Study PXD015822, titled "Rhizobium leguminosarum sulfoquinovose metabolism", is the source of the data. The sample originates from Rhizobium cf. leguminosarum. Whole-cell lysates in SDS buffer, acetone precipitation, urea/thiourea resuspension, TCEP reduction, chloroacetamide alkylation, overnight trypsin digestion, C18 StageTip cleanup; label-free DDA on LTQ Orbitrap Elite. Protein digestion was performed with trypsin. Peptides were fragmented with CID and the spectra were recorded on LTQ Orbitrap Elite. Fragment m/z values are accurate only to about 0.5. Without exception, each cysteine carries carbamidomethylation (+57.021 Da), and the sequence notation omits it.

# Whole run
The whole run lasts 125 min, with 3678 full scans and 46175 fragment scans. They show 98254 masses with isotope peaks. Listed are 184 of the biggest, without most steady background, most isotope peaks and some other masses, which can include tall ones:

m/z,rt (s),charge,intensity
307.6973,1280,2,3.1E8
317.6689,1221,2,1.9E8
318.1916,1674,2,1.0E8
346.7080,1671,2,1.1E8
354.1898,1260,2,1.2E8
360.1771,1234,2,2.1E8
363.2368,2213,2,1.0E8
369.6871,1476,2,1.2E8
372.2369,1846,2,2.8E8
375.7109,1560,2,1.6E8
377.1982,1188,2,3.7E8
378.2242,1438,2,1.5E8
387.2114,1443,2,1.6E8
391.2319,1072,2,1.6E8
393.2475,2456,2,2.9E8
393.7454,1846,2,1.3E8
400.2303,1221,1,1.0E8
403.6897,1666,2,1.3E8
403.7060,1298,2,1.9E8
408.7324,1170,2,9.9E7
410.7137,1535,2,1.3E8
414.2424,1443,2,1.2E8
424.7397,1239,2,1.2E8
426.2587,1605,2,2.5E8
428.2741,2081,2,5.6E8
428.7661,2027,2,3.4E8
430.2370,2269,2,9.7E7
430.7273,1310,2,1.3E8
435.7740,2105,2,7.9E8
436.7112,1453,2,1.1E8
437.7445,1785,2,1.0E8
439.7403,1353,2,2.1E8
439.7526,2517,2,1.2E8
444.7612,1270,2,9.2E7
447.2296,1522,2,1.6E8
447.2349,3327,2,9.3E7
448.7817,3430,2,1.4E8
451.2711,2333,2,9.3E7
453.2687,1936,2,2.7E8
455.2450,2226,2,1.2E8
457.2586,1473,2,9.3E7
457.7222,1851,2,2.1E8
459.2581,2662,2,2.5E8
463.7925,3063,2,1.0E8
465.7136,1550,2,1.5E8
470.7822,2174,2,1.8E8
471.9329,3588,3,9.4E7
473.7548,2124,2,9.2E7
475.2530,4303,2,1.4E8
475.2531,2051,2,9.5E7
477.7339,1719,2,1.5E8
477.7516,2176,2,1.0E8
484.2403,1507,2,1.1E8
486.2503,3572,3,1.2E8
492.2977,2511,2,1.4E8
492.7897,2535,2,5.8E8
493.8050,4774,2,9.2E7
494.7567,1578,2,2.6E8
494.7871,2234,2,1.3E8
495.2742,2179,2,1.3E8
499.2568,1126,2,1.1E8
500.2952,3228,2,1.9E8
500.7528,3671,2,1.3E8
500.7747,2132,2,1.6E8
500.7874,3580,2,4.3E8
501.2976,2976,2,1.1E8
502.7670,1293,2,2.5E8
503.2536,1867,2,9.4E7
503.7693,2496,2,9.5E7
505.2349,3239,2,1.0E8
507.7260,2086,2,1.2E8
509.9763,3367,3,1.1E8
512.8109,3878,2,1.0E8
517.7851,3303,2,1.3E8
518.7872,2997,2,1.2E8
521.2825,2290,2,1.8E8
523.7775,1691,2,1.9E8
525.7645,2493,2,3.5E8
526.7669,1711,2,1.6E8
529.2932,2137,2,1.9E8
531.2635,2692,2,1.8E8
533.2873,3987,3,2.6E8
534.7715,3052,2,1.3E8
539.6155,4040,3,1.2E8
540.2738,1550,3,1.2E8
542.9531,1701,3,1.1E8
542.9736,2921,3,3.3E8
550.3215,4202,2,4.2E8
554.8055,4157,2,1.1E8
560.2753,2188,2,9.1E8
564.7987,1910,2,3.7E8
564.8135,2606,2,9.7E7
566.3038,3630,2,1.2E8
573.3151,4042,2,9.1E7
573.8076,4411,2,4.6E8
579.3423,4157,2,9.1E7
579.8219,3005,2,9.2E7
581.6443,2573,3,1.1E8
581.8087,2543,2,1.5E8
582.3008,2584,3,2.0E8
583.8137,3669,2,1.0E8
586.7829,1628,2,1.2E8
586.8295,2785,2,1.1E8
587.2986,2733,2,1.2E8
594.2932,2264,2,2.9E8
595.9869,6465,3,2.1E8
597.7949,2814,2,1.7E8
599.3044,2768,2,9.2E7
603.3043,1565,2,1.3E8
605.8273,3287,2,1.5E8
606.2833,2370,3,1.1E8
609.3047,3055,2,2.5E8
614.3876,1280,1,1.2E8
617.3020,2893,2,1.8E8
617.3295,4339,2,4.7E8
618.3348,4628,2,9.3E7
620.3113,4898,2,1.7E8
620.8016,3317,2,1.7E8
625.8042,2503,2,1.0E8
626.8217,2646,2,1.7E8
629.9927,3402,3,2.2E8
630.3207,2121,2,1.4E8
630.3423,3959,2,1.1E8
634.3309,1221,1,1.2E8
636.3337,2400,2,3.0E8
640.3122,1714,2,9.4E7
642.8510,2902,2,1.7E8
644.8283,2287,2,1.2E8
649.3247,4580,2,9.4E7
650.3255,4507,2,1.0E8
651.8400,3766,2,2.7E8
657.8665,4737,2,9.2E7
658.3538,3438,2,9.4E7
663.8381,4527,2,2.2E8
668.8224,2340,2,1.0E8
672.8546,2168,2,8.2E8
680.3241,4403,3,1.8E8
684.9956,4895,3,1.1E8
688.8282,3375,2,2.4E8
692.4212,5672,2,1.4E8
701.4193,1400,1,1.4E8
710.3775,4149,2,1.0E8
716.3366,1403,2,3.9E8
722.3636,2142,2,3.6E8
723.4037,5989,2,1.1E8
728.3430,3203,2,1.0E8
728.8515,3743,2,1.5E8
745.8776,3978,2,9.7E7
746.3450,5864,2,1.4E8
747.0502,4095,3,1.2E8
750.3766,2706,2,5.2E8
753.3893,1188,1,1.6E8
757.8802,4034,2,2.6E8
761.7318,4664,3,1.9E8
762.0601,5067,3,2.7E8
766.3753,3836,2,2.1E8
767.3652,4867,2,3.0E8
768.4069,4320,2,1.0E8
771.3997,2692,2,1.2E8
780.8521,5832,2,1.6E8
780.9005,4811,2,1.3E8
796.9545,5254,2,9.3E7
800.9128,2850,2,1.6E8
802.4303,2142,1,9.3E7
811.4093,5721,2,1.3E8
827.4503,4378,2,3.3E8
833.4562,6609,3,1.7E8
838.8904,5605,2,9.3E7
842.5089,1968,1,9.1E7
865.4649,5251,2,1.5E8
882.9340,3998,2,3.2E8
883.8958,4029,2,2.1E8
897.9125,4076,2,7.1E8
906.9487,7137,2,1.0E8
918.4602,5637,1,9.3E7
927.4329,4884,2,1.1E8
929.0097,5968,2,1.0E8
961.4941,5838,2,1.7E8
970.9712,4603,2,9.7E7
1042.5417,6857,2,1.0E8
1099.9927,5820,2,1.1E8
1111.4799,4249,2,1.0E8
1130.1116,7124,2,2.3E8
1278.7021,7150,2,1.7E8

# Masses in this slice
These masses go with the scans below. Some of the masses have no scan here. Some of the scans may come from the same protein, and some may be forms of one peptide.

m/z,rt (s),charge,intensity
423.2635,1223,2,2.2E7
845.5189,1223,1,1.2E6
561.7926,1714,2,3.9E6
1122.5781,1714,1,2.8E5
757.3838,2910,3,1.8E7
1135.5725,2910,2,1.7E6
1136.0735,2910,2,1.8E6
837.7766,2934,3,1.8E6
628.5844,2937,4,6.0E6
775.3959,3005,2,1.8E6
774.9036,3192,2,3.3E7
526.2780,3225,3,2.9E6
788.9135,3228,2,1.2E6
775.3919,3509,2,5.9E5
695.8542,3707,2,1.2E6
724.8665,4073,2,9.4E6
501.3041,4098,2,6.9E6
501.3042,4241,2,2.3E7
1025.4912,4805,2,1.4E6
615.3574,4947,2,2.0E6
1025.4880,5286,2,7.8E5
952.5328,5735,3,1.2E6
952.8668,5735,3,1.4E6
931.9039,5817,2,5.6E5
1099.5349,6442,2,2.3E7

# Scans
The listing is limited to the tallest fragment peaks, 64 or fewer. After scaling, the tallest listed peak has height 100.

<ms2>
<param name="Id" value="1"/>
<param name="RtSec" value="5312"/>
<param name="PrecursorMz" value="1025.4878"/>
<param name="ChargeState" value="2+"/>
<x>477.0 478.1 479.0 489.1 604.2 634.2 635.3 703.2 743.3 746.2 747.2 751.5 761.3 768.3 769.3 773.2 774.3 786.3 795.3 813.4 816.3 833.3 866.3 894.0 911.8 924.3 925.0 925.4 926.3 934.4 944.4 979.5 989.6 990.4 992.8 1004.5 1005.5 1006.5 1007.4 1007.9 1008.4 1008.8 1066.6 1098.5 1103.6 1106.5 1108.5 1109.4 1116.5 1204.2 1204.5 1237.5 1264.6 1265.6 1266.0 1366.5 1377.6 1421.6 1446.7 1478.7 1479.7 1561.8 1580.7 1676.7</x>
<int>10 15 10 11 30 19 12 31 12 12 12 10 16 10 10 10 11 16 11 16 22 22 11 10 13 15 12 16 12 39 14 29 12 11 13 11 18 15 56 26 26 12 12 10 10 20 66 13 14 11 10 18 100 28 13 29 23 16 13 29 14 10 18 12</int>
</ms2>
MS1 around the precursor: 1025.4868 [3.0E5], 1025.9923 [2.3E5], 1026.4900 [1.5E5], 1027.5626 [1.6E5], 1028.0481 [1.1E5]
Call: ADLGITLEMTATDSDAAAQR (99%)
Protein: Extracellular solute-binding protein (HLI17_16235, A0A7Y2R5P1, Rhizobium laguerreae)
Peak annotations: 813.4 = b8; 816.3 = y8-NH3; 833.3 = y8; 934.4 = y9; 944.4 = b9; 1005.5 = y10; 1006.5 = y10 isotope; 1098.5 = b11-H2O; 1106.5 = y11; 1116.5 = b11; 1237.5 = y12; 1366.5 = y13; 1479.7 = y14; 1580.7 = y15; 1676.7 = b17

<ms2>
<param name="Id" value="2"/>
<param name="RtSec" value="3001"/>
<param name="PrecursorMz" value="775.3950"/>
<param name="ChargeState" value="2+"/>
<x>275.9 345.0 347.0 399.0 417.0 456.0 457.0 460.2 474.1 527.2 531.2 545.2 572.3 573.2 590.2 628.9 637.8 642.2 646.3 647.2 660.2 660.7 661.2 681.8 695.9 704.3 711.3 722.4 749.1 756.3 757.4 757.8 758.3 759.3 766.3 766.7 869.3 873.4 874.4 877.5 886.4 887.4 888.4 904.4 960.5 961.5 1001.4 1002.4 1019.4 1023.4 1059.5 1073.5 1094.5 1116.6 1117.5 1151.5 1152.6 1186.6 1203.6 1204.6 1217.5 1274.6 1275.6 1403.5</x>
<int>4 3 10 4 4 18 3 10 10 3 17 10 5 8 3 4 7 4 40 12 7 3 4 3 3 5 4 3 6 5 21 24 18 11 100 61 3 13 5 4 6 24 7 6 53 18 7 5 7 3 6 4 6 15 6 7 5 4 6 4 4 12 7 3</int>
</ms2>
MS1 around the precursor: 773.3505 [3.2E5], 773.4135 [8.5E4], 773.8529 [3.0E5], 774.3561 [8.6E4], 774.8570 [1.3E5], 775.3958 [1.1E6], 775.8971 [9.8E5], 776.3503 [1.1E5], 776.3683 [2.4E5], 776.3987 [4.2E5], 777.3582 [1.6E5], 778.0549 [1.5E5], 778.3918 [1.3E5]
Call: QFGTGVSNIN(deam)AIAEK (99%)
Protein: Extracellular solute-binding protein (HLI17_16235, A0A7Y2R5P1, Rhizobium laguerreae)
Peak annotations: 347.0 = y3; 417.0 = b4-NH3; 460.2 = y4; 474.1 = b5-NH3; 531.2 = y5; 572.3 = b6-H2O; 573.2 = b6-NH3; 590.2 = b6; 637.8 = y13++; 646.3 = y6; 647.2 = y6 isotope; 660.2 = b7-NH3; 711.3 = y14++; 759.3 = y7; 766.3 = p-H2O++; 873.4 = y8; 874.4 = y8 isotope; 886.4 = b9-H2O; 887.4 = b9-NH3; 888.4 = b9-NH3 isotope; 904.4 = b9; 960.5 = y9; 961.5 = y9 isotope; 1001.4 = b10-H2O; 1019.4 = b10; 1059.5 = y10; 1073.5 = b11-NH3; 1116.6 = y11; 1117.5 = y11 isotope; 1186.6 = b12-NH3; 1203.6 = b12; 1204.6 = b12 isotope; 1217.5 = y12; 1274.6 = y13; 1275.6 = y13 isotope

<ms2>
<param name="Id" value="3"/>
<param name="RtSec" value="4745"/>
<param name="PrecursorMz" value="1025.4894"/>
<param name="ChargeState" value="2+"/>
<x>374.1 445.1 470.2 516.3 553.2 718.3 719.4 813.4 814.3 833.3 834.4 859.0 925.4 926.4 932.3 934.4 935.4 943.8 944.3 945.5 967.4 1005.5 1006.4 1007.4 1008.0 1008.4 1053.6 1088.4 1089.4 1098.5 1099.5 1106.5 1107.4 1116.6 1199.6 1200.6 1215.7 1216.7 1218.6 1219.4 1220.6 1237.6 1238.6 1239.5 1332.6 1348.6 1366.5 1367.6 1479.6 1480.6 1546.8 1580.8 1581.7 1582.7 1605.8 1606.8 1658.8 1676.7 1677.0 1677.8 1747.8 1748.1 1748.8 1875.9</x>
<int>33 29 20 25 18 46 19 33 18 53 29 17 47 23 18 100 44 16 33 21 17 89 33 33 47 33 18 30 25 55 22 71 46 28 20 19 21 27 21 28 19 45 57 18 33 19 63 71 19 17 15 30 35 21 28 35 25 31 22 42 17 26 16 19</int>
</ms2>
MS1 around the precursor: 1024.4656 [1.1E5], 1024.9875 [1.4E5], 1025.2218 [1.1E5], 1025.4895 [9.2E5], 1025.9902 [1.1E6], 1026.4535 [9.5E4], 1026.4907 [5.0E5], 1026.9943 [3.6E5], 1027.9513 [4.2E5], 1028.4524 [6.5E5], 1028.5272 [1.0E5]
The same precursor as scan 1, but 9 min earlier. Recurring here: scan 1's y8, y9, y10, y11, y12, y13, y14 and y15.
Call: ADLGITLEMTATDSDAAAQR (99%)
Protein: Extracellular solute-binding protein (HLI17_16235, A0A7Y2R5P1, Rhizobium laguerreae)
Peak annotations: 374.1 = y3; 445.1 = y4; 470.2 = b5; 516.3 = y5; 553.2 = b6-H2O; 718.3 = y7; 719.4 = y7 isotope; 813.4 = b8; 814.3 = b8 isotope; 833.3 = y8; 834.4 = y8 isotope; 934.4 = y9; 935.4 = y9 isotope; 944.3 = b9; 945.5 = b9 isotope; 1005.5 = y10; 1006.4 = y10 isotope; 1098.5 = b11-H2O; 1099.5 = b11-H2O isotope; 1106.5 = y11; 1107.4 = y11 isotope; 1116.6 = b11; 1199.6 = b12-H2O; 1200.6 = b12-H2O isotope; 1219.4 = y12-H2O; 1237.6 = y12; 1332.6 = b13; 1348.6 = y13-H2O; 1366.5 = y13; 1479.6 = y14; 1480.6 = y14 isotope; 1580.8 = y15; 1581.7 = y15 isotope; 1605.8 = b16; 1606.8 = b16 isotope; 1658.8 = b17-H2O; 1676.7 = b17; 1747.8 = b18; 1875.9 = b19

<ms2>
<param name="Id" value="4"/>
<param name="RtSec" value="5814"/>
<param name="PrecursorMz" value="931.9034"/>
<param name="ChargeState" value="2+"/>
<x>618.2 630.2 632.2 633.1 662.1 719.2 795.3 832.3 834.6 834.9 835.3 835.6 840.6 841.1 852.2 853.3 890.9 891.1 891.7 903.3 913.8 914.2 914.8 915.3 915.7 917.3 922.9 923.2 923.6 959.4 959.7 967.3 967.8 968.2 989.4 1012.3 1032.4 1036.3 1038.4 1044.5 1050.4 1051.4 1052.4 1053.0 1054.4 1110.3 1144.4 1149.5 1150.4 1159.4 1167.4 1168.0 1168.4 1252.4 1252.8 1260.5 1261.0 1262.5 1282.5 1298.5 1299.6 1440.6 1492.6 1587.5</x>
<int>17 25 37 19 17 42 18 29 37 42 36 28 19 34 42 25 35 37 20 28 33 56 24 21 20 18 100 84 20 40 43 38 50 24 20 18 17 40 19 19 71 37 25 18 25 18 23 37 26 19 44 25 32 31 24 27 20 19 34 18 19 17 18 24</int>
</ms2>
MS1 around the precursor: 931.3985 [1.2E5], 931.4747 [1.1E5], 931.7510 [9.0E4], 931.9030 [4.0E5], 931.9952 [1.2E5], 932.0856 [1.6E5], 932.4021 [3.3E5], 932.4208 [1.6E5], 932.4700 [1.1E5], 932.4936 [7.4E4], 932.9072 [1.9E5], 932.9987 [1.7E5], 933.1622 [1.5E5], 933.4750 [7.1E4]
Call: QFM(ox)SADEWGYWIEGK (65%); alternatively NFM(ox)TADEWGYWIEGK (15%)
Peak annotations under the best match: 632.2 = y5; 633.1 = y5 isotope; 795.3 = y6; 852.2 = y7; 853.3 = y7 isotope; 922.9 = p-H2O++; 1038.4 = y8; 1167.4 = y9; 1282.5 = y10; 1440.6 = y12; 1587.5 = y13

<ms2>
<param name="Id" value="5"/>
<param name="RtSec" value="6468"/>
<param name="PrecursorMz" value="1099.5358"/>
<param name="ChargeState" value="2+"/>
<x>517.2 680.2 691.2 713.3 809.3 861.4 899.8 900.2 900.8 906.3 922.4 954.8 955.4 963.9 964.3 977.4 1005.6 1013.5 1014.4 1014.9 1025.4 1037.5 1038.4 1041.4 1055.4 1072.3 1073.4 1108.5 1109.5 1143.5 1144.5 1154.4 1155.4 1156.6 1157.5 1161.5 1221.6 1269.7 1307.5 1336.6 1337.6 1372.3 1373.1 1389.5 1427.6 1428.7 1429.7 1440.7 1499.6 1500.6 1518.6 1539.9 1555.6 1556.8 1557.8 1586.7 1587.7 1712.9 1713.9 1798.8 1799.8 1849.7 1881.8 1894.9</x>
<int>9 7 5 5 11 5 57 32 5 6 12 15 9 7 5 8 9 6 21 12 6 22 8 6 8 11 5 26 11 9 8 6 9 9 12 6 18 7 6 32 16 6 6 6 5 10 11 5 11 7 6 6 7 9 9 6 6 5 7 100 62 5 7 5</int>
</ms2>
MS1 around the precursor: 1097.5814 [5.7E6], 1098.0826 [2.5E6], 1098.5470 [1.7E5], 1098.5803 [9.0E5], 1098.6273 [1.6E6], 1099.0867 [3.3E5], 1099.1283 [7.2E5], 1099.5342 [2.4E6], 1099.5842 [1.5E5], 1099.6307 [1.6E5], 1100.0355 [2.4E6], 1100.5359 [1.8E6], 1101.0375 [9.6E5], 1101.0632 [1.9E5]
Call: AVTQPDSYDIADIEYWIAK (99%)
Protein: Extracellular solute-binding protein (HLI17_16235, A0A7Y2R5P1, Rhizobium laguerreae)
Peak annotations: 517.2 = y4; 680.2 = y5; 809.3 = y6; 899.8 = y15++; 922.4 = y7; 963.9 = y16++; 977.4 = b9; 1005.6 = y17-H2O++; 1014.4 = y17++; 1037.5 = y8; 1038.4 = y8 isotope; 1072.3 = b10-H2O; 1108.5 = y9; 1109.5 = y9 isotope; 1143.5 = b11-H2O; 1161.5 = b11; 1221.6 = y10; 1336.6 = y11; 1337.6 = y11 isotope; 1389.5 = b13; 1499.6 = y12; 1518.6 = b14; 1586.7 = y13; 1587.7 = y13 isotope; 1798.8 = y15; 1799.8 = y15 isotope; 1849.7 = b16-H2O

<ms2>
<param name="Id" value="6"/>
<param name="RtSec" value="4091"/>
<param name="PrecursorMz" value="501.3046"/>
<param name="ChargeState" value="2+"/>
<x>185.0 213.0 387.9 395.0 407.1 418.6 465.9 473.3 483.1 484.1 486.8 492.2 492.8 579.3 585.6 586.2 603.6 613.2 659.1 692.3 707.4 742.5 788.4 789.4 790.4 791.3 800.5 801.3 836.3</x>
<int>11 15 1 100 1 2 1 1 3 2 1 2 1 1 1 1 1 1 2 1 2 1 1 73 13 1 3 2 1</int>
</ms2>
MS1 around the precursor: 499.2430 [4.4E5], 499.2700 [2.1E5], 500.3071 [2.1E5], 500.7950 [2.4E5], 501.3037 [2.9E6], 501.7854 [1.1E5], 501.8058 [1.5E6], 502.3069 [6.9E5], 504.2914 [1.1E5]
Call: IVPLFIN(deam)GK (40%)
Protein: Extracellular solute-binding protein (HLI17_16235, A0A7Y2R5P1, Rhizobium laguerreae), if the peptide is right
Peak annotations: 185.0 = a2; 213.0 = b2; 395.0 = y7++; 492.2 = p-H2O++; 789.4 = y7; 790.4 = y7 isotope

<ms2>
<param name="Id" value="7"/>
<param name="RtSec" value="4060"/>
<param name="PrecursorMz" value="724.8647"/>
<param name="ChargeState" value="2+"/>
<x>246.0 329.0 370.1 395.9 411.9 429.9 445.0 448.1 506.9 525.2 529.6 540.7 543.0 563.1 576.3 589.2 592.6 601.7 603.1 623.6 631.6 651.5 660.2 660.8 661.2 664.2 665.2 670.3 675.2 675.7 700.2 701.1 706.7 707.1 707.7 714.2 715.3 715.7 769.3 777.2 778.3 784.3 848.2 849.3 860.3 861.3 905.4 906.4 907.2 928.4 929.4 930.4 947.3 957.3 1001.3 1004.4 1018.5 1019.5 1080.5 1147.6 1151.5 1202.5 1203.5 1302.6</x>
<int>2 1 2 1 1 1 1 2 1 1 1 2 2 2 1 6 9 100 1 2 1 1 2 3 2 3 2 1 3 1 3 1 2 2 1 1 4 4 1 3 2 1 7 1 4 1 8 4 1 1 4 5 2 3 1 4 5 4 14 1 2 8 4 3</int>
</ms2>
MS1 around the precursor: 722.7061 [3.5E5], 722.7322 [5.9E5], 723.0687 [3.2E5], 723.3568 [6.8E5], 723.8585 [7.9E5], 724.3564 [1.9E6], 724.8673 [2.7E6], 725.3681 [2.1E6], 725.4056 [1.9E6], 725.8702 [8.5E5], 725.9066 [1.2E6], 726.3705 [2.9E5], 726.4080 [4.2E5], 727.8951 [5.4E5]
Call: VFPTGVMQPMDVK (99%)
Protein: Extracellular solute-binding protein (HLI17_16235, A0A7Y2R5P1, Rhizobium laguerreae)
Peak annotations: 246.0 = y2; 589.2 = y5; 592.6 = y11-H2O++; 601.7 = y11++; 675.2 = y12++; 700.2 = y6-NH3; 701.1 = y6-NH3 isotope; 715.3 = b7-NH3; 715.7 = p-H2O++; 848.2 = y7; 849.3 = y7 isotope; 860.3 = b8; 861.3 = b8 isotope; 930.4 = y8-NH3; 957.3 = b9; 1004.4 = y9; 1202.5 = y11; 1203.5 = b11; 1302.6 = b12

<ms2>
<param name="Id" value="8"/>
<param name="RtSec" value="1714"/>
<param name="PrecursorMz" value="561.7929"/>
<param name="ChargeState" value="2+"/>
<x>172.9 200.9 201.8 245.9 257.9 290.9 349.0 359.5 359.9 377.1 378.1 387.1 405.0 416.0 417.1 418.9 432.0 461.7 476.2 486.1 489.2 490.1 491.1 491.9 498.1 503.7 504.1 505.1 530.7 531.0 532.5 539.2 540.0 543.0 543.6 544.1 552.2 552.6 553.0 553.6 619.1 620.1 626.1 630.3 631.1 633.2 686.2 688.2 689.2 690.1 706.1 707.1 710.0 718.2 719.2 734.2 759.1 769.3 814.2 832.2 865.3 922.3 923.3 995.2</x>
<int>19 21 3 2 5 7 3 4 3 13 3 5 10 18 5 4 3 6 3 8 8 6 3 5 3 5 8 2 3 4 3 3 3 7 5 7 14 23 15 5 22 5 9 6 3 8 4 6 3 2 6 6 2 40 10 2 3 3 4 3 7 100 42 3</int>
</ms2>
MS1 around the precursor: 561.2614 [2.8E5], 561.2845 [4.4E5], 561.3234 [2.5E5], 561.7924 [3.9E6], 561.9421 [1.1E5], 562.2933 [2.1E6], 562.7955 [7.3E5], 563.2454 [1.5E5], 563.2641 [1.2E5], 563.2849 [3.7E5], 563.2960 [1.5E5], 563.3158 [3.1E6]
Call: TVGFVEAQGSK (99%)
Protein: Extracellular solute-binding protein (HLI17_16235, A0A7Y2R5P1, Rhizobium laguerreae)
Peak annotations: 172.9 = a2; 200.9 = b2; 257.9 = b3; 290.9 = y3; 359.5 = y7++; 377.1 = a4; 387.1 = b4-H2O; 405.0 = b4; 476.2 = a5; 486.1 = b5-H2O; 504.1 = b5; 505.1 = b5 isotope; 552.6 = p-H2O++; 619.1 = y6; 620.1 = y6 isotope; 633.2 = b6; 686.2 = b7-H2O; 718.2 = y7; 719.2 = y7 isotope; 814.2 = b8-H2O; 832.2 = b8; 865.3 = y8; 922.3 = y9; 923.3 = y9 isotope

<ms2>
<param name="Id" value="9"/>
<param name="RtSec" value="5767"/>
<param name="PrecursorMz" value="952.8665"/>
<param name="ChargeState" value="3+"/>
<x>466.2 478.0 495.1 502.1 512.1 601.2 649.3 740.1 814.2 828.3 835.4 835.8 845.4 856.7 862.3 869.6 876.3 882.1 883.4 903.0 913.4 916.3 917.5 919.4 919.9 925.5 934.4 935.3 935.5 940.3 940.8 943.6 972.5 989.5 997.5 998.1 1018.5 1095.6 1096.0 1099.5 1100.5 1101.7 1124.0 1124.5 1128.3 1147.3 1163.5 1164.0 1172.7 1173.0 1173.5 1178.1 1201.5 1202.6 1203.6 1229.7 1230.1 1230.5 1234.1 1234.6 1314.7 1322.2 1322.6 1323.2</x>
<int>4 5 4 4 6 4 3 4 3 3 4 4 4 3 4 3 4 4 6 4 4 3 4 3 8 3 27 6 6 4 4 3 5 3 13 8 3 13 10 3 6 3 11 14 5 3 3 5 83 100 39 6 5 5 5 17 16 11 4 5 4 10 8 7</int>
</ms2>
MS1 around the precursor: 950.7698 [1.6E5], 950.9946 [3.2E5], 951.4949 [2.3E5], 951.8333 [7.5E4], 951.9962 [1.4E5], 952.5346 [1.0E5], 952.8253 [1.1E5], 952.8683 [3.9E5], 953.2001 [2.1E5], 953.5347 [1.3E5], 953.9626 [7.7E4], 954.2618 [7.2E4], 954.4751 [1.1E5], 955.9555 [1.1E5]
Call: VLGQNPGPVRPPLTDLTQEELVLLEK at M+1 (98%)
Protein: Probable 5-dehydro-4-deoxyglucarate dehydratase (kdgD, A0A7Y2RB41, Rhizobium laguerreae)
Peak annotations: 502.1 = y4; 512.1 = b5; 919.9 = y16++ or y25+++; 972.5 = y8; 997.5 = y17++; 1018.5 = b10; 1095.6 = y19++; 1100.5 = y9; 1124.5 = y20++; 1173.0 = y21++; 1201.5 = y10; 1229.7 = y22++; 1234.1 = b23++; 1314.7 = y11; 1322.2 = y24++

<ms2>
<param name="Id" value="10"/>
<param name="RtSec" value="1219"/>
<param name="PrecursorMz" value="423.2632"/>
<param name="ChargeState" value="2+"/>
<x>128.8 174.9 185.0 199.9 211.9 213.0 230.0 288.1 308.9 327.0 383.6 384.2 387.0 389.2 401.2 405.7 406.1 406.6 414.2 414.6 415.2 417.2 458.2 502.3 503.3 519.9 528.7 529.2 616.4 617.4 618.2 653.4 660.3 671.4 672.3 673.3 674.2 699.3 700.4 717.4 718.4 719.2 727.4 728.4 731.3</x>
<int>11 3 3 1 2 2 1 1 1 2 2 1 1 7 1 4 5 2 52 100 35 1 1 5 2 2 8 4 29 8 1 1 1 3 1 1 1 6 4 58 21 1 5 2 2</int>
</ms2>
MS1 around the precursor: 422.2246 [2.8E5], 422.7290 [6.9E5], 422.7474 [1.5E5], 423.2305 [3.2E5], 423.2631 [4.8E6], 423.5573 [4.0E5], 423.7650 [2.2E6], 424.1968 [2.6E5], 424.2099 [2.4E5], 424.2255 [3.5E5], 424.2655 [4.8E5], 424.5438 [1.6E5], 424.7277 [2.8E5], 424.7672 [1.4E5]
Call: KTNITLR (99%)
Protein: Extracellular solute-binding protein (HLI17_16235, A0A7Y2R5P1, Rhizobium laguerreae)
Peak annotations: 389.2 = y3; 414.6 = p-H2O++; 502.3 = y4; 503.3 = y4 isotope; 616.4 = y5; 617.4 = y5 isotope; 671.4 = b6; 672.3 = b6 isotope; 699.3 = y6-H2O; 717.4 = y6; 718.4 = y6 isotope

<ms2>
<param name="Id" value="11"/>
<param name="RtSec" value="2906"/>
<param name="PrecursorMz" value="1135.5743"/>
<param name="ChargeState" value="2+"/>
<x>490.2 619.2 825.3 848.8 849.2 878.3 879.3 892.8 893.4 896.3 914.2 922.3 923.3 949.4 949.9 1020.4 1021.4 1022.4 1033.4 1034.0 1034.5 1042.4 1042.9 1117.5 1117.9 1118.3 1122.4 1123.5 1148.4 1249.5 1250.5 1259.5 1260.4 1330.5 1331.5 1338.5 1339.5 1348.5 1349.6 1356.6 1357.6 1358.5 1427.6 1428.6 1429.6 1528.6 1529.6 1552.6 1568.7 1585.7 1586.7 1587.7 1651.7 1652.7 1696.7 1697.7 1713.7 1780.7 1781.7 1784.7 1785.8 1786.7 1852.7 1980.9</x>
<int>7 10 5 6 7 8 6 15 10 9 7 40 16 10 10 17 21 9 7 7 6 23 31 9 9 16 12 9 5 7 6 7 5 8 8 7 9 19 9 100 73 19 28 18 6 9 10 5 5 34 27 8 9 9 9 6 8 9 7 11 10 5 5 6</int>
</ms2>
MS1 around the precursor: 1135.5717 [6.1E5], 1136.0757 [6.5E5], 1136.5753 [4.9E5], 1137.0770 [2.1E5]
Relative to scan 8, this peptide measures about 1147.56 Da heavier. Recurring here: scan 8's y6 and y9. Shifted by that mass: scan 8's b2 to 1348.5 (b14 here), b4 to 1552.6 (b16 here), b5 to 1651.7 (b17 here), b6 to 1780.7 (b18 here).
Call: ADSVIAQGTAPHTVGFVEAQGSK (99%)
Protein: Extracellular solute-binding protein (HLI17_16235, A0A7Y2R5P1, Rhizobium laguerreae)
Peak annotations: 490.2 = y5; 619.2 = y6; 825.3 = b9-H2O; 892.8 = y18++; 896.3 = b10-H2O; 914.2 = b10; 922.3 = y9; 923.3 = y9 isotope; 949.9 = y19++; 1021.4 = y10; 1022.4 = y10 isotope; 1033.4 = y21-H2O++; 1042.9 = y21++; 1122.4 = y11; 1123.5 = y11 isotope; 1148.4 = b12; 1249.5 = b13; 1250.5 = b13 isotope; 1259.5 = y12; 1260.4 = y12 isotope; 1330.5 = b14-H2O; 1338.5 = y13-H2O; 1339.5 = y13-NH3; 1348.5 = b14; 1349.6 = b14 isotope; 1356.6 = y13; 1357.6 = y13 isotope; 1427.6 = y14; 1428.6 = y14 isotope; 1528.6 = y15; 1529.6 = y15 isotope; 1552.6 = b16; 1568.7 = y16-NH3; 1585.7 = y16; 1586.7 = y16 isotope; 1651.7 = b17; 1652.7 = b17 isotope; 1696.7 = y17-NH3; 1697.7 = y17-NH3 isotope; 1713.7 = y17; 1780.7 = b18; 1781.7 = b18 isotope; 1784.7 = y18; 1785.8 = y18 isotope

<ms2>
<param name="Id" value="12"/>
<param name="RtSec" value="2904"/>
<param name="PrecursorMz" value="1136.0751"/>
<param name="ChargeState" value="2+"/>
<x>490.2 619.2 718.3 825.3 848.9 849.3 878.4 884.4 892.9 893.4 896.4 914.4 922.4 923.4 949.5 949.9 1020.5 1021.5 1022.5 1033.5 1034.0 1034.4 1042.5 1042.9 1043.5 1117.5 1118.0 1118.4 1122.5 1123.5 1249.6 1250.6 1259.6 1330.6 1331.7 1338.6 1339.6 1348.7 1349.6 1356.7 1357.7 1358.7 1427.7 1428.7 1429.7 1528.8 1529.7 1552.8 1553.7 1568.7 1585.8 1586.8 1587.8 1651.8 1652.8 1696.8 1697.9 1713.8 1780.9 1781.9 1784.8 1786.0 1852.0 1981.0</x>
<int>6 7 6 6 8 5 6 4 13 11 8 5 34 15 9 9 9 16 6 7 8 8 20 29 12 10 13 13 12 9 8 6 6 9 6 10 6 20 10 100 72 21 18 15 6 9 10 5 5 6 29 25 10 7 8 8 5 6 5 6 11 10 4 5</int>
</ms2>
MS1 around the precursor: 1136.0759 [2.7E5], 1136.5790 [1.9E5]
Call: ADSVIAQGTAPHTVGFVEAQGSK at M+1 (99%)
Protein: Extracellular solute-binding protein (HLI17_16235, A0A7Y2R5P1, Rhizobium laguerreae)
Peak annotations: 490.2 = y5; 619.2 = y6; 718.3 = y7; 825.3 = b9-H2O; 892.9 = y18++; 896.4 = b10-H2O; 914.4 = b10; 922.4 = y9; 923.4 = y9 isotope; 949.5 = y19++; 1021.5 = y10; 1022.5 = y10 isotope; 1033.5 = y21-H2O++; 1042.5 = y21++; 1122.5 = y11; 1123.5 = y11 isotope; 1249.6 = b13; 1250.6 = b13 isotope; 1259.6 = y12; 1330.6 = b14-H2O; 1338.6 = y13-H2O; 1348.7 = b14; 1349.6 = b14 isotope; 1356.7 = y13; 1357.7 = y13 isotope; 1427.7 = y14; 1428.7 = y14 isotope; 1528.8 = y15; 1529.7 = y15 isotope; 1552.8 = b16; 1553.7 = b16 isotope; 1568.7 = y16-NH3; 1585.8 = y16; 1586.8 = y16 isotope; 1651.8 = b17; 1652.8 = b17 isotope; 1696.8 = y17-NH3; 1697.9 = y17-NH3 isotope; 1713.8 = y17; 1780.9 = b18; 1781.9 = b18 isotope; 1784.8 = y18; 1786.0 = y18 isotope; 1852.0 = b19

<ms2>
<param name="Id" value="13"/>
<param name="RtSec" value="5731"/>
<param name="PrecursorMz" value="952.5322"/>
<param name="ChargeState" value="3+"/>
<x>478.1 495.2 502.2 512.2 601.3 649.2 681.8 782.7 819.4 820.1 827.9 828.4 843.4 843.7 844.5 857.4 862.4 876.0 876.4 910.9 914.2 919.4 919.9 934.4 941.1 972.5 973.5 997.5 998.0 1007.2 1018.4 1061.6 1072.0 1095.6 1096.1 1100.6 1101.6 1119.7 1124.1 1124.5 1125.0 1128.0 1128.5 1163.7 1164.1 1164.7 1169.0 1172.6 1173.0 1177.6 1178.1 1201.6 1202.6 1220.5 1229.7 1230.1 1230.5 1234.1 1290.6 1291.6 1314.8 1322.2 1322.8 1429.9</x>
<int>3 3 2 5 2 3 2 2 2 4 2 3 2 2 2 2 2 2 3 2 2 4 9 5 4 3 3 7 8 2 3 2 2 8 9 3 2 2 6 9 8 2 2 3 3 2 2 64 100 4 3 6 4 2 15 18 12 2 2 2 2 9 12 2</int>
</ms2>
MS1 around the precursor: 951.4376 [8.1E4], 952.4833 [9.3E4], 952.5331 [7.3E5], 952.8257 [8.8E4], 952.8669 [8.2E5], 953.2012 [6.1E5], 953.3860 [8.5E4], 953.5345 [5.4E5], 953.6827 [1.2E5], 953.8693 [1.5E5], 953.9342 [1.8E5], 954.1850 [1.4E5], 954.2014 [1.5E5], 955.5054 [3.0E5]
Call: VLGQNPGPVRPPLTDLTQEELVLLEK (99%)
Protein: Probable 5-dehydro-4-deoxyglucarate dehydratase (kdgD, A0A7Y2RB41, Rhizobium laguerreae)
Peak annotations: 495.2 = b5-NH3; 512.2 = b5; 827.9 = b16++; 843.4 = y7; 862.4 = b9; 919.9 = y16++ or y25+++; 972.5 = y8; 997.5 = y17++; 1018.4 = b10; 1096.1 = y19++; 1100.6 = y9; 1101.6 = y9 isotope; 1124.5 = y20++; 1128.0 = b21++; 1173.0 = y21++; 1177.6 = b22++; 1201.6 = y10; 1202.6 = y10 isotope; 1230.1 = y22++; 1314.8 = y11; 1322.2 = y24++

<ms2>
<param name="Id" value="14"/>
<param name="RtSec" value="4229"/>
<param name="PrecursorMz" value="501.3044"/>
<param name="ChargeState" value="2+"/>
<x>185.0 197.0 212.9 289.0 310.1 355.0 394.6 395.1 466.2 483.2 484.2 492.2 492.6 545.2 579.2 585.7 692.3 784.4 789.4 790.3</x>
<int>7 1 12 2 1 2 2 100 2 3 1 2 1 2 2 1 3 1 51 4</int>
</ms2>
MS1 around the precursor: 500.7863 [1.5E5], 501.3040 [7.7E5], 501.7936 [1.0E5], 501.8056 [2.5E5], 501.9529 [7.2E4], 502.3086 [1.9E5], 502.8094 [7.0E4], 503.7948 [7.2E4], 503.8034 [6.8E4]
Call: IVPLFIN(deam)GK (60%)
Protein: Extracellular solute-binding protein (HLI17_16235, A0A7Y2R5P1, Rhizobium laguerreae), if the peptide is right
Peak annotations: 185.0 = a2; 212.9 = b2; 310.1 = b3; 395.1 = y7++; 492.2 = p-H2O++; 692.3 = y6; 789.4 = y7; 790.3 = y7 isotope

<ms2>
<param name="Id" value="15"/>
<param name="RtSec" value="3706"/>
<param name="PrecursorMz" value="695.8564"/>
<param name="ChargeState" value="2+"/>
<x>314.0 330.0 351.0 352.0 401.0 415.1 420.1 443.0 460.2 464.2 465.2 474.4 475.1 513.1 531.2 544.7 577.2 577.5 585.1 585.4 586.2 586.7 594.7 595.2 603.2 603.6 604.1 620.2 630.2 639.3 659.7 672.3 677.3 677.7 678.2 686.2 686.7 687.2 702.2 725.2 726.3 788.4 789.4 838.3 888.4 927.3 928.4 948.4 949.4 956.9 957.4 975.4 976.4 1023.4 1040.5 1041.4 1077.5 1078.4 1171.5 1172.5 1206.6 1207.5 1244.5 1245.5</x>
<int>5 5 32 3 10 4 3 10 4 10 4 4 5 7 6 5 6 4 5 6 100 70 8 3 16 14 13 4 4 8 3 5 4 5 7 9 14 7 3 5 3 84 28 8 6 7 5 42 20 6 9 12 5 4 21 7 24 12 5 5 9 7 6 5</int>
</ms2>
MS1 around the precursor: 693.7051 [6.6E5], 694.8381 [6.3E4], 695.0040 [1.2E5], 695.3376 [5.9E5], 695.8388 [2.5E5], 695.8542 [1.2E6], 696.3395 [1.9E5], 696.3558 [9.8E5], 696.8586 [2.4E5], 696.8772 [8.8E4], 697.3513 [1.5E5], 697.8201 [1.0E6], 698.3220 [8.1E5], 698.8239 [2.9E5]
Call: LAEECPNLIGFK (99%)
Protein: Probable 5-dehydro-4-deoxyglucarate dehydratase (kdgD, A0A7Y2RB41, Rhizobium laguerreae)
Peak annotations: 314.0 = b3; 351.0 = y3; 352.0 = y3 isotope; 415.1 = a4; 443.0 = b4; 464.2 = y4; 465.2 = y4 isotope; 577.2 = y5; 594.7 = y10-H2O++; 603.2 = b5; 603.6 = y10++; 639.3 = y11++; 686.7 = p-H2O++; 788.4 = y7; 789.4 = y7 isotope; 927.3 = b8; 928.4 = b8 isotope; 948.4 = y8; 949.4 = y8 isotope; 1023.4 = b9-NH3; 1040.5 = b9; 1041.4 = b9 isotope; 1077.5 = y9; 1078.4 = y9 isotope; 1206.6 = y10; 1207.5 = y10 isotope; 1244.5 = b11; 1245.5 = b11 isotope

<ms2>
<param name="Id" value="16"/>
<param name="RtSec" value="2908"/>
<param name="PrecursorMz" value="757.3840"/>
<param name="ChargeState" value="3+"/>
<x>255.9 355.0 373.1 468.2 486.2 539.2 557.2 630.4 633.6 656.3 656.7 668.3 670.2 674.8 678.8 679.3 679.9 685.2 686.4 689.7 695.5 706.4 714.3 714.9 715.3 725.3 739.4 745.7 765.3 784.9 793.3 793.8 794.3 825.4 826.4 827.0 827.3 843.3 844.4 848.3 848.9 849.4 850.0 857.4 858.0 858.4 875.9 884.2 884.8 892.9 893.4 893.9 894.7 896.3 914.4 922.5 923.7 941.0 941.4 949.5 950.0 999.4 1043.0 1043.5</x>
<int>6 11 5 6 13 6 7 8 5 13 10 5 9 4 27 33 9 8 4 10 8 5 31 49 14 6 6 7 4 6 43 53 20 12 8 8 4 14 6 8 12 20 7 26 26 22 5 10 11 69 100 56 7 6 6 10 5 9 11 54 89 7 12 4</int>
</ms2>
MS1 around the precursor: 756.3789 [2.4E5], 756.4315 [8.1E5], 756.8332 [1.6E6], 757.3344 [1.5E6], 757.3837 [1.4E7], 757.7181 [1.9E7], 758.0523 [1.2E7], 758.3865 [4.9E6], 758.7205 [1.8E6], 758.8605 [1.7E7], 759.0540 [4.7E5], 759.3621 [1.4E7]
The same neutral mass as scan 11, at another charge and at about the same time. The peaks in common include that scan's b10, y9, y19++ and y21++.
Call: ADSVIAQGTAPHTVGFVEAQGSK (99%)
Protein: Extracellular solute-binding protein (HLI17_16235, A0A7Y2R5P1, Rhizobium laguerreae)
Peak annotations: 355.0 = b4-H2O; 373.1 = b4; 468.2 = b5-H2O; 486.2 = b5; 539.2 = b6-H2O; 557.2 = b6; 630.4 = y12++; 668.3 = b7-NH3; 674.8 = b14++; 679.3 = y13++; 685.2 = b7; 686.4 = b7 isotope; 714.9 = y14++; 725.3 = b8-NH3; 793.8 = y16++; 825.4 = b9-H2O; 826.4 = b9-H2O isotope; 843.3 = b9; 844.4 = b9 isotope; 857.4 = y17++; 884.2 = y18-H2O++; 893.4 = y18++; 914.4 = b10; 922.5 = y9; 949.5 = y19++; 1043.0 = y21++

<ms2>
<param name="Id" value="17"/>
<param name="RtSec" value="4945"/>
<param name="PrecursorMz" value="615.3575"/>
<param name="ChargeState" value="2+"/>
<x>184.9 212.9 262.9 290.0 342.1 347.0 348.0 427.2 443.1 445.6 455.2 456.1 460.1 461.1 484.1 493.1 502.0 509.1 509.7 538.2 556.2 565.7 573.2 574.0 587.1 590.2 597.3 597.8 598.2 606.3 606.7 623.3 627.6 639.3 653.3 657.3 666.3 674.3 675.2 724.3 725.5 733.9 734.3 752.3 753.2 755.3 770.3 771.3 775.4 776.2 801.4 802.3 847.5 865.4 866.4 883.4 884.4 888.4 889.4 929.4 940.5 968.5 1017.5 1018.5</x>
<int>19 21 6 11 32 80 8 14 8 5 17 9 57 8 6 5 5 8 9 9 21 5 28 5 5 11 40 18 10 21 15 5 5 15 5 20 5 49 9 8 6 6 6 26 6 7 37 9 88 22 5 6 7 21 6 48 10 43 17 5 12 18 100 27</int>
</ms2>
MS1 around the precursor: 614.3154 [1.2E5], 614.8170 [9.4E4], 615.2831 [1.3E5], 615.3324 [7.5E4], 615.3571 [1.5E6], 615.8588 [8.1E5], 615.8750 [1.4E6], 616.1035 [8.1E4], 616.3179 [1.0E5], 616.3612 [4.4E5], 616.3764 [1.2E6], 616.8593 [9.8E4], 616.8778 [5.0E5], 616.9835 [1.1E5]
Call: VIEITTLLGDR (99%)
Protein: Probable 5-dehydro-4-deoxyglucarate dehydratase (kdgD, A0A7Y2RB41, Rhizobium laguerreae)
Peak annotations: 184.9 = a2; 212.9 = b2; 290.0 = y2; 342.1 = b3; 347.0 = y3; 427.2 = a4; 443.1 = y4-NH3; 455.2 = b4; 460.1 = y4; 461.1 = y4 isotope; 509.7 = y9++; 538.2 = b5-H2O; 556.2 = b5; 565.7 = y10++; 573.2 = y5; 574.0 = y5 isotope; 606.3 = p-H2O++; 639.3 = b6-H2O; 657.3 = b6; 674.3 = y6; 675.2 = y6 isotope; 752.3 = b7-H2O; 753.2 = b7-H2O isotope; 770.3 = b7; 771.3 = b7 isotope; 775.4 = y7; 776.2 = y7 isotope; 865.4 = b8-H2O; 866.4 = b8-H2O isotope; 883.4 = b8; 884.4 = b8 isotope; 888.4 = y8; 889.4 = y8 isotope; 940.5 = b9; 1017.5 = y9; 1018.5 = y9 isotope

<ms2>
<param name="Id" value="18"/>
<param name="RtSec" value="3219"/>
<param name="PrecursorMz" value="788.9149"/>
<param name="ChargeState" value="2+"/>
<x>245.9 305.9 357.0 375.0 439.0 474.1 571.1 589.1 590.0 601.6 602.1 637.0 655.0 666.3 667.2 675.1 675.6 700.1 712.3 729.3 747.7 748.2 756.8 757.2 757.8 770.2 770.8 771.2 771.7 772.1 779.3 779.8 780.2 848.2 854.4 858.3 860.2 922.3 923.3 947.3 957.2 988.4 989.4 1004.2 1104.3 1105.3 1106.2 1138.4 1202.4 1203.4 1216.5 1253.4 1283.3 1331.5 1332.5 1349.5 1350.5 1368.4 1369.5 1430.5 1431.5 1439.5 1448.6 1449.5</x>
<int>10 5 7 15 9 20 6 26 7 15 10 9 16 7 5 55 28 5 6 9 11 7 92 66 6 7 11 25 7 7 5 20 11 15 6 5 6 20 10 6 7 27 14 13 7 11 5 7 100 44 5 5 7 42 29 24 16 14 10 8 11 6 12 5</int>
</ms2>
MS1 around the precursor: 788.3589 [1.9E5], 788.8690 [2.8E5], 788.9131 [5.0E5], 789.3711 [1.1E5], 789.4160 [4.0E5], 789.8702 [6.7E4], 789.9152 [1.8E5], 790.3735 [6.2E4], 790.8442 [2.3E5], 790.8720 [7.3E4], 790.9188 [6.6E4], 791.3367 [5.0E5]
Relative to scan 7, the neutral mass is about 128.10 Da heavier. Shared peaks include scan 7's y2, y5, y7, y9, y11, y11++ and y12++. Shifted by that mass: that scan's b8 to 988.4 (b9 here), b11 to 1331.5 (b12 here), b12 to 1430.5 (b13 here).
Call: KVFPTGVMQPMDVK (99%)
Protein: Extracellular solute-binding protein (HLI17_16235, A0A7Y2R5P1, Rhizobium laguerreae)
Peak annotations: 245.9 = y2; 357.0 = b3-H2O; 375.0 = b3; 474.1 = y4-H2O or y8++; 571.1 = y5-H2O; 589.1 = y5; 590.0 = y5 isotope; 601.6 = y11++; 675.1 = y12++; 700.1 = y6-NH3; 712.3 = b7-NH3; 729.3 = b7; 779.8 = p-H2O++; 848.2 = y7; 860.2 = b8; 947.3 = y8; 988.4 = b9; 989.4 = b9 isotope; 1004.2 = y9; 1105.3 = y10; 1106.2 = y10 isotope; 1202.4 = y11; 1203.4 = y11 isotope; 1216.5 = b11; 1331.5 = b12; 1349.5 = y12; 1350.5 = y12 isotope; 1430.5 = b13; 1431.5 = y13-NH3; 1448.6 = y13; 1449.5 = y13 isotope

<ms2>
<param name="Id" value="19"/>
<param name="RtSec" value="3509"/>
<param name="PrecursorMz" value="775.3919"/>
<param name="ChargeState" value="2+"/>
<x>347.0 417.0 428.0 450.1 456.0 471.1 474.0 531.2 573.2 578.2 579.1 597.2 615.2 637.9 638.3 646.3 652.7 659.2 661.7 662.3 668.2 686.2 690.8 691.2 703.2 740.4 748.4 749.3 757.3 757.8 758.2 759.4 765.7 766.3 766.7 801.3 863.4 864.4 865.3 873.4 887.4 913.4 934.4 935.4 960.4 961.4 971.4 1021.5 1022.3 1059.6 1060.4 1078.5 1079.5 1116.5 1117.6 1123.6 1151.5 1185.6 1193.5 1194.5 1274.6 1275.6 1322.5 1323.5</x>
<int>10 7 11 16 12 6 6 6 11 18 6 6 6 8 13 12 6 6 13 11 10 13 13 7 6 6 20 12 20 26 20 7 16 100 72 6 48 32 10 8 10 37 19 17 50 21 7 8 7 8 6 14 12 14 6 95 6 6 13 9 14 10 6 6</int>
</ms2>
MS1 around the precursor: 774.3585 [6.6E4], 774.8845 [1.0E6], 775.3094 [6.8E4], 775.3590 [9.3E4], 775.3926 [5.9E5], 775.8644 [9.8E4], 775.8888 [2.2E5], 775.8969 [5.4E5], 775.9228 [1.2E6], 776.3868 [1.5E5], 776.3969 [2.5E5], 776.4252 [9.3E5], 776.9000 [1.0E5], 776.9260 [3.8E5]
The same precursor as scan 2, but 8 min later. Shared peaks include scan 2's y3, y5, y6, y8, y9, y10, y11 and y13++.
Call: QFGTGVSNIN(deam)AIAEK (90%); alternatively QFGTGVSN(deam)INAIAEK (5%)
Protein: Extracellular solute-binding protein (HLI17_16235, A0A7Y2R5P1, Rhizobium laguerreae)
Peak annotations under the best match: 347.0 = y3; 417.0 = b4-NH3; 474.0 = b5-NH3; 531.2 = y5; 573.2 = b6-NH3; 637.9 = y13++; 646.3 = y6; 659.2 = b7-H2O; 766.3 = p-H2O++; 873.4 = y8; 887.4 = b9-NH3; 960.4 = y9; 961.4 = y9 isotope; 1059.6 = y10; 1060.4 = y10 isotope; 1116.5 = y11; 1117.6 = y11 isotope; 1185.6 = b12-H2O; 1274.6 = y13 or b13

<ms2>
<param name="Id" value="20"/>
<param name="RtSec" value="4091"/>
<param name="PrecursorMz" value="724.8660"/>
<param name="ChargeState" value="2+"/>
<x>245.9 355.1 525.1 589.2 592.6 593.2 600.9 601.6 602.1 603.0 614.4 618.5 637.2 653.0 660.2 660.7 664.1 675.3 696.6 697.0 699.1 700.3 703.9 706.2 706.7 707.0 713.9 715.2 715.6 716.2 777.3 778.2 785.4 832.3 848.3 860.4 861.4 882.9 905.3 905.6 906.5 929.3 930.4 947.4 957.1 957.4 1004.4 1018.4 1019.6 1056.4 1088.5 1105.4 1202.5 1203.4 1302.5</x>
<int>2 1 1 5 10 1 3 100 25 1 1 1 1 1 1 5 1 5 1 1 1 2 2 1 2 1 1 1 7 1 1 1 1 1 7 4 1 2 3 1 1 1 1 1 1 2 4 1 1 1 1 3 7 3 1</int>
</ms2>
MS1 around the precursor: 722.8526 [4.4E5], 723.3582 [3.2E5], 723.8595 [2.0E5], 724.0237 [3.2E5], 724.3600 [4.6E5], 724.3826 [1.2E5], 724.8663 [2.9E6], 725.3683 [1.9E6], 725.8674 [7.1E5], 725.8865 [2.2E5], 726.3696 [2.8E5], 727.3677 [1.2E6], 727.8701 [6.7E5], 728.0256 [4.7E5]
Same precursor as scan 7. Shared peaks include that scan's b9, y2, y5, y7, y9, y11, y11++ and y12++.
Call: VFPTGVMQPMDVK (99%)
Protein: Extracellular solute-binding protein (HLI17_16235, A0A7Y2R5P1, Rhizobium laguerreae)
Peak annotations: 245.9 = y2; 589.2 = y5; 592.6 = y11-H2O++; 601.6 = y11++; 675.3 = y12++; 700.3 = y6-NH3; 715.6 = p-H2O++; 848.3 = y7; 860.4 = b8; 861.4 = b8 isotope; 957.4 = b9; 1004.4 = y9; 1105.4 = y10; 1202.5 = y11

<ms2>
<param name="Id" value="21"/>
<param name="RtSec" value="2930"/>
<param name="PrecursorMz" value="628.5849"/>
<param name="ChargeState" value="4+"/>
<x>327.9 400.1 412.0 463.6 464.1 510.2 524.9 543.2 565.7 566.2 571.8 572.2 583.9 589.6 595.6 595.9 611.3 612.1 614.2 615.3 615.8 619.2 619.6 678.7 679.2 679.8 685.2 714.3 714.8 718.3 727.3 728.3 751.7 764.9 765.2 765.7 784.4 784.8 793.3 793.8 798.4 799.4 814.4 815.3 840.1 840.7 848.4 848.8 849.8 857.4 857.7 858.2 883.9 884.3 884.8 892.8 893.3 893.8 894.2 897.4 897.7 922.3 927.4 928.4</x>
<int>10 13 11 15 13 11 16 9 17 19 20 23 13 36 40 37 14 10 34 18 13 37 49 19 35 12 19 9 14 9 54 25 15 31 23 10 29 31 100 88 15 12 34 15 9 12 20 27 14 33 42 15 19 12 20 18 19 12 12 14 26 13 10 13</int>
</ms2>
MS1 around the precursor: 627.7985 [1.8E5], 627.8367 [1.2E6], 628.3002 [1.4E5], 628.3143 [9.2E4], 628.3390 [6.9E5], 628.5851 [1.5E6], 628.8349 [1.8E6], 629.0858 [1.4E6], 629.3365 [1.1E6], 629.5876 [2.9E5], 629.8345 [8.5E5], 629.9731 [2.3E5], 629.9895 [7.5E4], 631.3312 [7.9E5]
Relative to scan 11, the neutral mass is about 241.18 Da heavier. The peaks in common include scan 11's y6, y9 and y18++.
Call: LKADSVIAQGTAPHTVGFVEAQGSK (90%)
Protein: a variant or close relative of Extracellular solute-binding protein (HLI17_16235, A0A7Y2R5P1, Rhizobium laguerreae)
Peak annotations: 595.9 = y18+++; 614.2 = b6; 615.3 = b6 isotope; 619.2 = y6; 679.2 = y13++; 714.3 = y14++; 718.3 = y7; 727.3 = b7; 728.3 = b7 isotope; 764.9 = y15++; 793.3 = y16++; 798.4 = b8; 848.4 = y8-NH3 or y17-H2O++; 857.7 = y17++; 892.8 = y18++; 897.7 = b18++; 922.3 = y9

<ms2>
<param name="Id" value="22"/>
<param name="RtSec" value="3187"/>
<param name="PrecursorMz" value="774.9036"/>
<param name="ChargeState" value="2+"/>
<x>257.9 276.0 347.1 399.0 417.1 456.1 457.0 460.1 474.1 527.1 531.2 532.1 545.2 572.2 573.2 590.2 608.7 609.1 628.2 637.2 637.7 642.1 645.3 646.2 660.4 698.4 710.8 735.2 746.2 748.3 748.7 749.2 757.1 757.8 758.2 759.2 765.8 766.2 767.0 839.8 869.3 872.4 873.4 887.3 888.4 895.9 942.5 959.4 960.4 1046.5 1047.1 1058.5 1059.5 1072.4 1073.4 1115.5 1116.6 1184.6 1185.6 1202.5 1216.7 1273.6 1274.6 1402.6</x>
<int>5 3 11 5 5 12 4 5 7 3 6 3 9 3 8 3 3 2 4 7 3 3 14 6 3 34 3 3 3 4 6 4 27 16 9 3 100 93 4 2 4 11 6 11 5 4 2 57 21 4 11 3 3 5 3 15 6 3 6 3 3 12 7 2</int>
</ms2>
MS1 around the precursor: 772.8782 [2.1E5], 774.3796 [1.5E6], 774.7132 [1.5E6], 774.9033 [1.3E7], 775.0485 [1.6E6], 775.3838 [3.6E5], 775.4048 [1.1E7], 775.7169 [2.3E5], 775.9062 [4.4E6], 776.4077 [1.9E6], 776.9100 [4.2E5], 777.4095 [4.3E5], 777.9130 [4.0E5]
Against scan 2, the neutral mass is about 0.98 Da lighter. Shared peaks include that scan's b6, y3, y4 and y5.
Call: QFGTGVSNINAIAEK (99%)
Protein: Extracellular solute-binding protein (HLI17_16235, A0A7Y2R5P1, Rhizobium laguerreae)
Peak annotations: 347.1 = y3; 417.1 = b4-NH3; 460.1 = y4; 474.1 = b5-NH3; 531.2 = y5; 572.2 = b6-H2O; 573.2 = b6-NH3; 590.2 = b6; 608.7 = y12++; 637.2 = y13++; 645.3 = y6; 646.2 = y6 isotope; 710.8 = y14++; 765.8 = p-H2O++; 872.4 = y8; 873.4 = y8 isotope; 887.3 = b9-NH3; 888.4 = b9-NH3 isotope; 942.5 = y9-NH3; 959.4 = y9; 960.4 = y9 isotope; 1058.5 = y10; 1072.4 = b11-NH3; 1073.4 = b11-NH3 isotope; 1115.5 = y11; 1116.6 = y11 isotope; 1184.6 = b12-H2O; 1185.6 = b12-NH3; 1202.5 = b12; 1216.7 = y12; 1273.6 = y13; 1274.6 = y13 isotope; 1402.6 = b14

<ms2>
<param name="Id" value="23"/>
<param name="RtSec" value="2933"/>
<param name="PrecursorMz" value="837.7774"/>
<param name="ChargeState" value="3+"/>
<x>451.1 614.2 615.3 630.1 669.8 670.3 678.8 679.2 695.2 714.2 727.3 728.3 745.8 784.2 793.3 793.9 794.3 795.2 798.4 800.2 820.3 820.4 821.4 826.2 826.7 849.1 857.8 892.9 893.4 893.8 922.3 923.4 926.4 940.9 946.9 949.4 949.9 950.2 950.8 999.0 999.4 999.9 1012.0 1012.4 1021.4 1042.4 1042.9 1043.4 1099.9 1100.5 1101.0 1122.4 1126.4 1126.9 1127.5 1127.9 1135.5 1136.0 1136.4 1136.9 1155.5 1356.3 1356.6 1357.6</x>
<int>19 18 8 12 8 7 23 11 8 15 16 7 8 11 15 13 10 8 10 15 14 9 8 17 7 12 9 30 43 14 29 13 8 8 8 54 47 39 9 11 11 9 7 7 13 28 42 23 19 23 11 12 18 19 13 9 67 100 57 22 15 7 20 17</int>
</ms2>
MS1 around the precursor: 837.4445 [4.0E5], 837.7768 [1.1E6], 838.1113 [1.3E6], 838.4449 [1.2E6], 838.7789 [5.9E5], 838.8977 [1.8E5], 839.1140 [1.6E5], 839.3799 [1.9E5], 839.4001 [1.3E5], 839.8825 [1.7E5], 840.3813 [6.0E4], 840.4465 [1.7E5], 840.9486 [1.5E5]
The same neutral mass as scan 21, at another charge and at about the same time. Recurring here: that scan's b6, b7, b8, y9, y13++, y14++, y16++ and y17++.
Call: LKADSVIAQGTAPHTVGFVEAQGSK (99%)
Protein: a variant or close relative of Extracellular solute-binding protein (HLI17_16235, A0A7Y2R5P1, Rhizobium laguerreae)
Peak annotations: 614.2 = b6; 615.3 = b6 isotope; 630.1 = y12++; 669.8 = y13-H2O++; 678.8 = y13++; 695.2 = b14++; 714.2 = y14++; 727.3 = b7; 728.3 = b7 isotope; 745.8 = b15++; 793.3 = y16++; 798.4 = b8; 800.2 = y24+++; 857.8 = y17++; 893.4 = y18++; 922.3 = y9; 923.4 = y9 isotope; 926.4 = b9; 946.9 = b19++; 949.4 = y19++; 999.0 = y20++; 1021.4 = y10; 1042.9 = y21++; 1099.9 = y22++; 1122.4 = y11; 1136.0 = y23++; 1155.5 = b12; 1356.6 = y13; 1357.6 = y13 isotope

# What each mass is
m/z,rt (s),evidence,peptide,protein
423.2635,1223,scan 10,KTNITLR,Extracellular solute-binding protein (A0A7Y2R5P1)
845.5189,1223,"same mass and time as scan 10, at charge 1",KTNITLR,Extracellular solute-binding protein (A0A7Y2R5P1)
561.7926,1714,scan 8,TVGFVEAQGSK,Extracellular solute-binding protein (A0A7Y2R5P1)
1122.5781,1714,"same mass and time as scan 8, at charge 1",TVGFVEAQGSK,Extracellular solute-binding protein (A0A7Y2R5P1)
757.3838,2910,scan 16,ADSVIAQGTAPHTVGFVEAQGSK,Extracellular solute-binding protein (A0A7Y2R5P1)
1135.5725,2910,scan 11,ADSVIAQGTAPHTVGFVEAQGSK,Extracellular solute-binding protein (A0A7Y2R5P1)
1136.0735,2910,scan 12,ADSVIAQGTAPHTVGFVEAQGSK at M+1,Extracellular solute-binding protein (A0A7Y2R5P1)
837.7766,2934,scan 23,LKADSVIAQGTAPHTVGFVEAQGSK,a variant or close relative of Extracellular solute-binding protein (A0A7Y2R5P1)
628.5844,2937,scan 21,LKADSVIAQGTAPHTVGFVEAQGSK,a variant or close relative of Extracellular solute-binding protein (A0A7Y2R5P1)
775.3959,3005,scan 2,QFGTGVSNIN(deam)AIAEK,Extracellular solute-binding protein (A0A7Y2R5P1)
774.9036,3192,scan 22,QFGTGVSNINAIAEK,Extracellular solute-binding protein (A0A7Y2R5P1)
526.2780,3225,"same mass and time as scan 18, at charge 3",KVFPTGVMQPMDVK,Extracellular solute-binding protein (A0A7Y2R5P1)
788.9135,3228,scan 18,KVFPTGVMQPMDVK,Extracellular solute-binding protein (A0A7Y2R5P1)
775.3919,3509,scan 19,QFGTGVSNIN(deam)AIAEK (site uncertain),Extracellular solute-binding protein (A0A7Y2R5P1)
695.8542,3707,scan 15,LAEECPNLIGFK,kdgD
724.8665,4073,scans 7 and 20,VFPTGVMQPMDVK,Extracellular solute-binding protein (A0A7Y2R5P1)
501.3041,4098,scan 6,IVPLFIN(deam)GK (only a guess),"Extracellular solute-binding protein (A0A7Y2R5P1), if the peptide is right"
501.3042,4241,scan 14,IVPLFIN(deam)GK (uncertain),"Extracellular solute-binding protein (A0A7Y2R5P1), if the peptide is right"
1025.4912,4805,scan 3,ADLGITLEMTATDSDAAAQR,Extracellular solute-binding protein (A0A7Y2R5P1)
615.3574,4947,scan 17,VIEITTLLGDR,kdgD
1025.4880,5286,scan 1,ADLGITLEMTATDSDAAAQR,Extracellular solute-binding protein (A0A7Y2R5P1)
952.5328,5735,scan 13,VLGQNPGPVRPPLTDLTQEELVLLEK,kdgD
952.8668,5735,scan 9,VLGQNPGPVRPPLTDLTQEELVLLEK at M+1,kdgD
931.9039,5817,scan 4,QFM(ox)SADEWGYWIEGK (uncertain),-
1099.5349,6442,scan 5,AVTQPDSYDIADIEYWIAK,Extracellular solute-binding protein (A0A7Y2R5P1)

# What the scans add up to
- Scans 1, 2, 3, 5, 7, 8, 10, 11, 12, 16, 18, 19, 20, 21, 22 and 23: 9 peptides of Extracellular solute-binding protein (HLI17_16235, A0A7Y2R5P1, Rhizobium laguerreae) or of its close relatives. Scans 6 and 14 may belong here too.
- Scans 9, 13, 15 and 17: 3 peptides of Probable 5-dehydro-4-deoxyglucarate dehydratase (kdgD, A0A7Y2RB41, Rhizobium laguerreae). These scans cover residues 156-167, 176-186 and 270-295 of its 308 residues.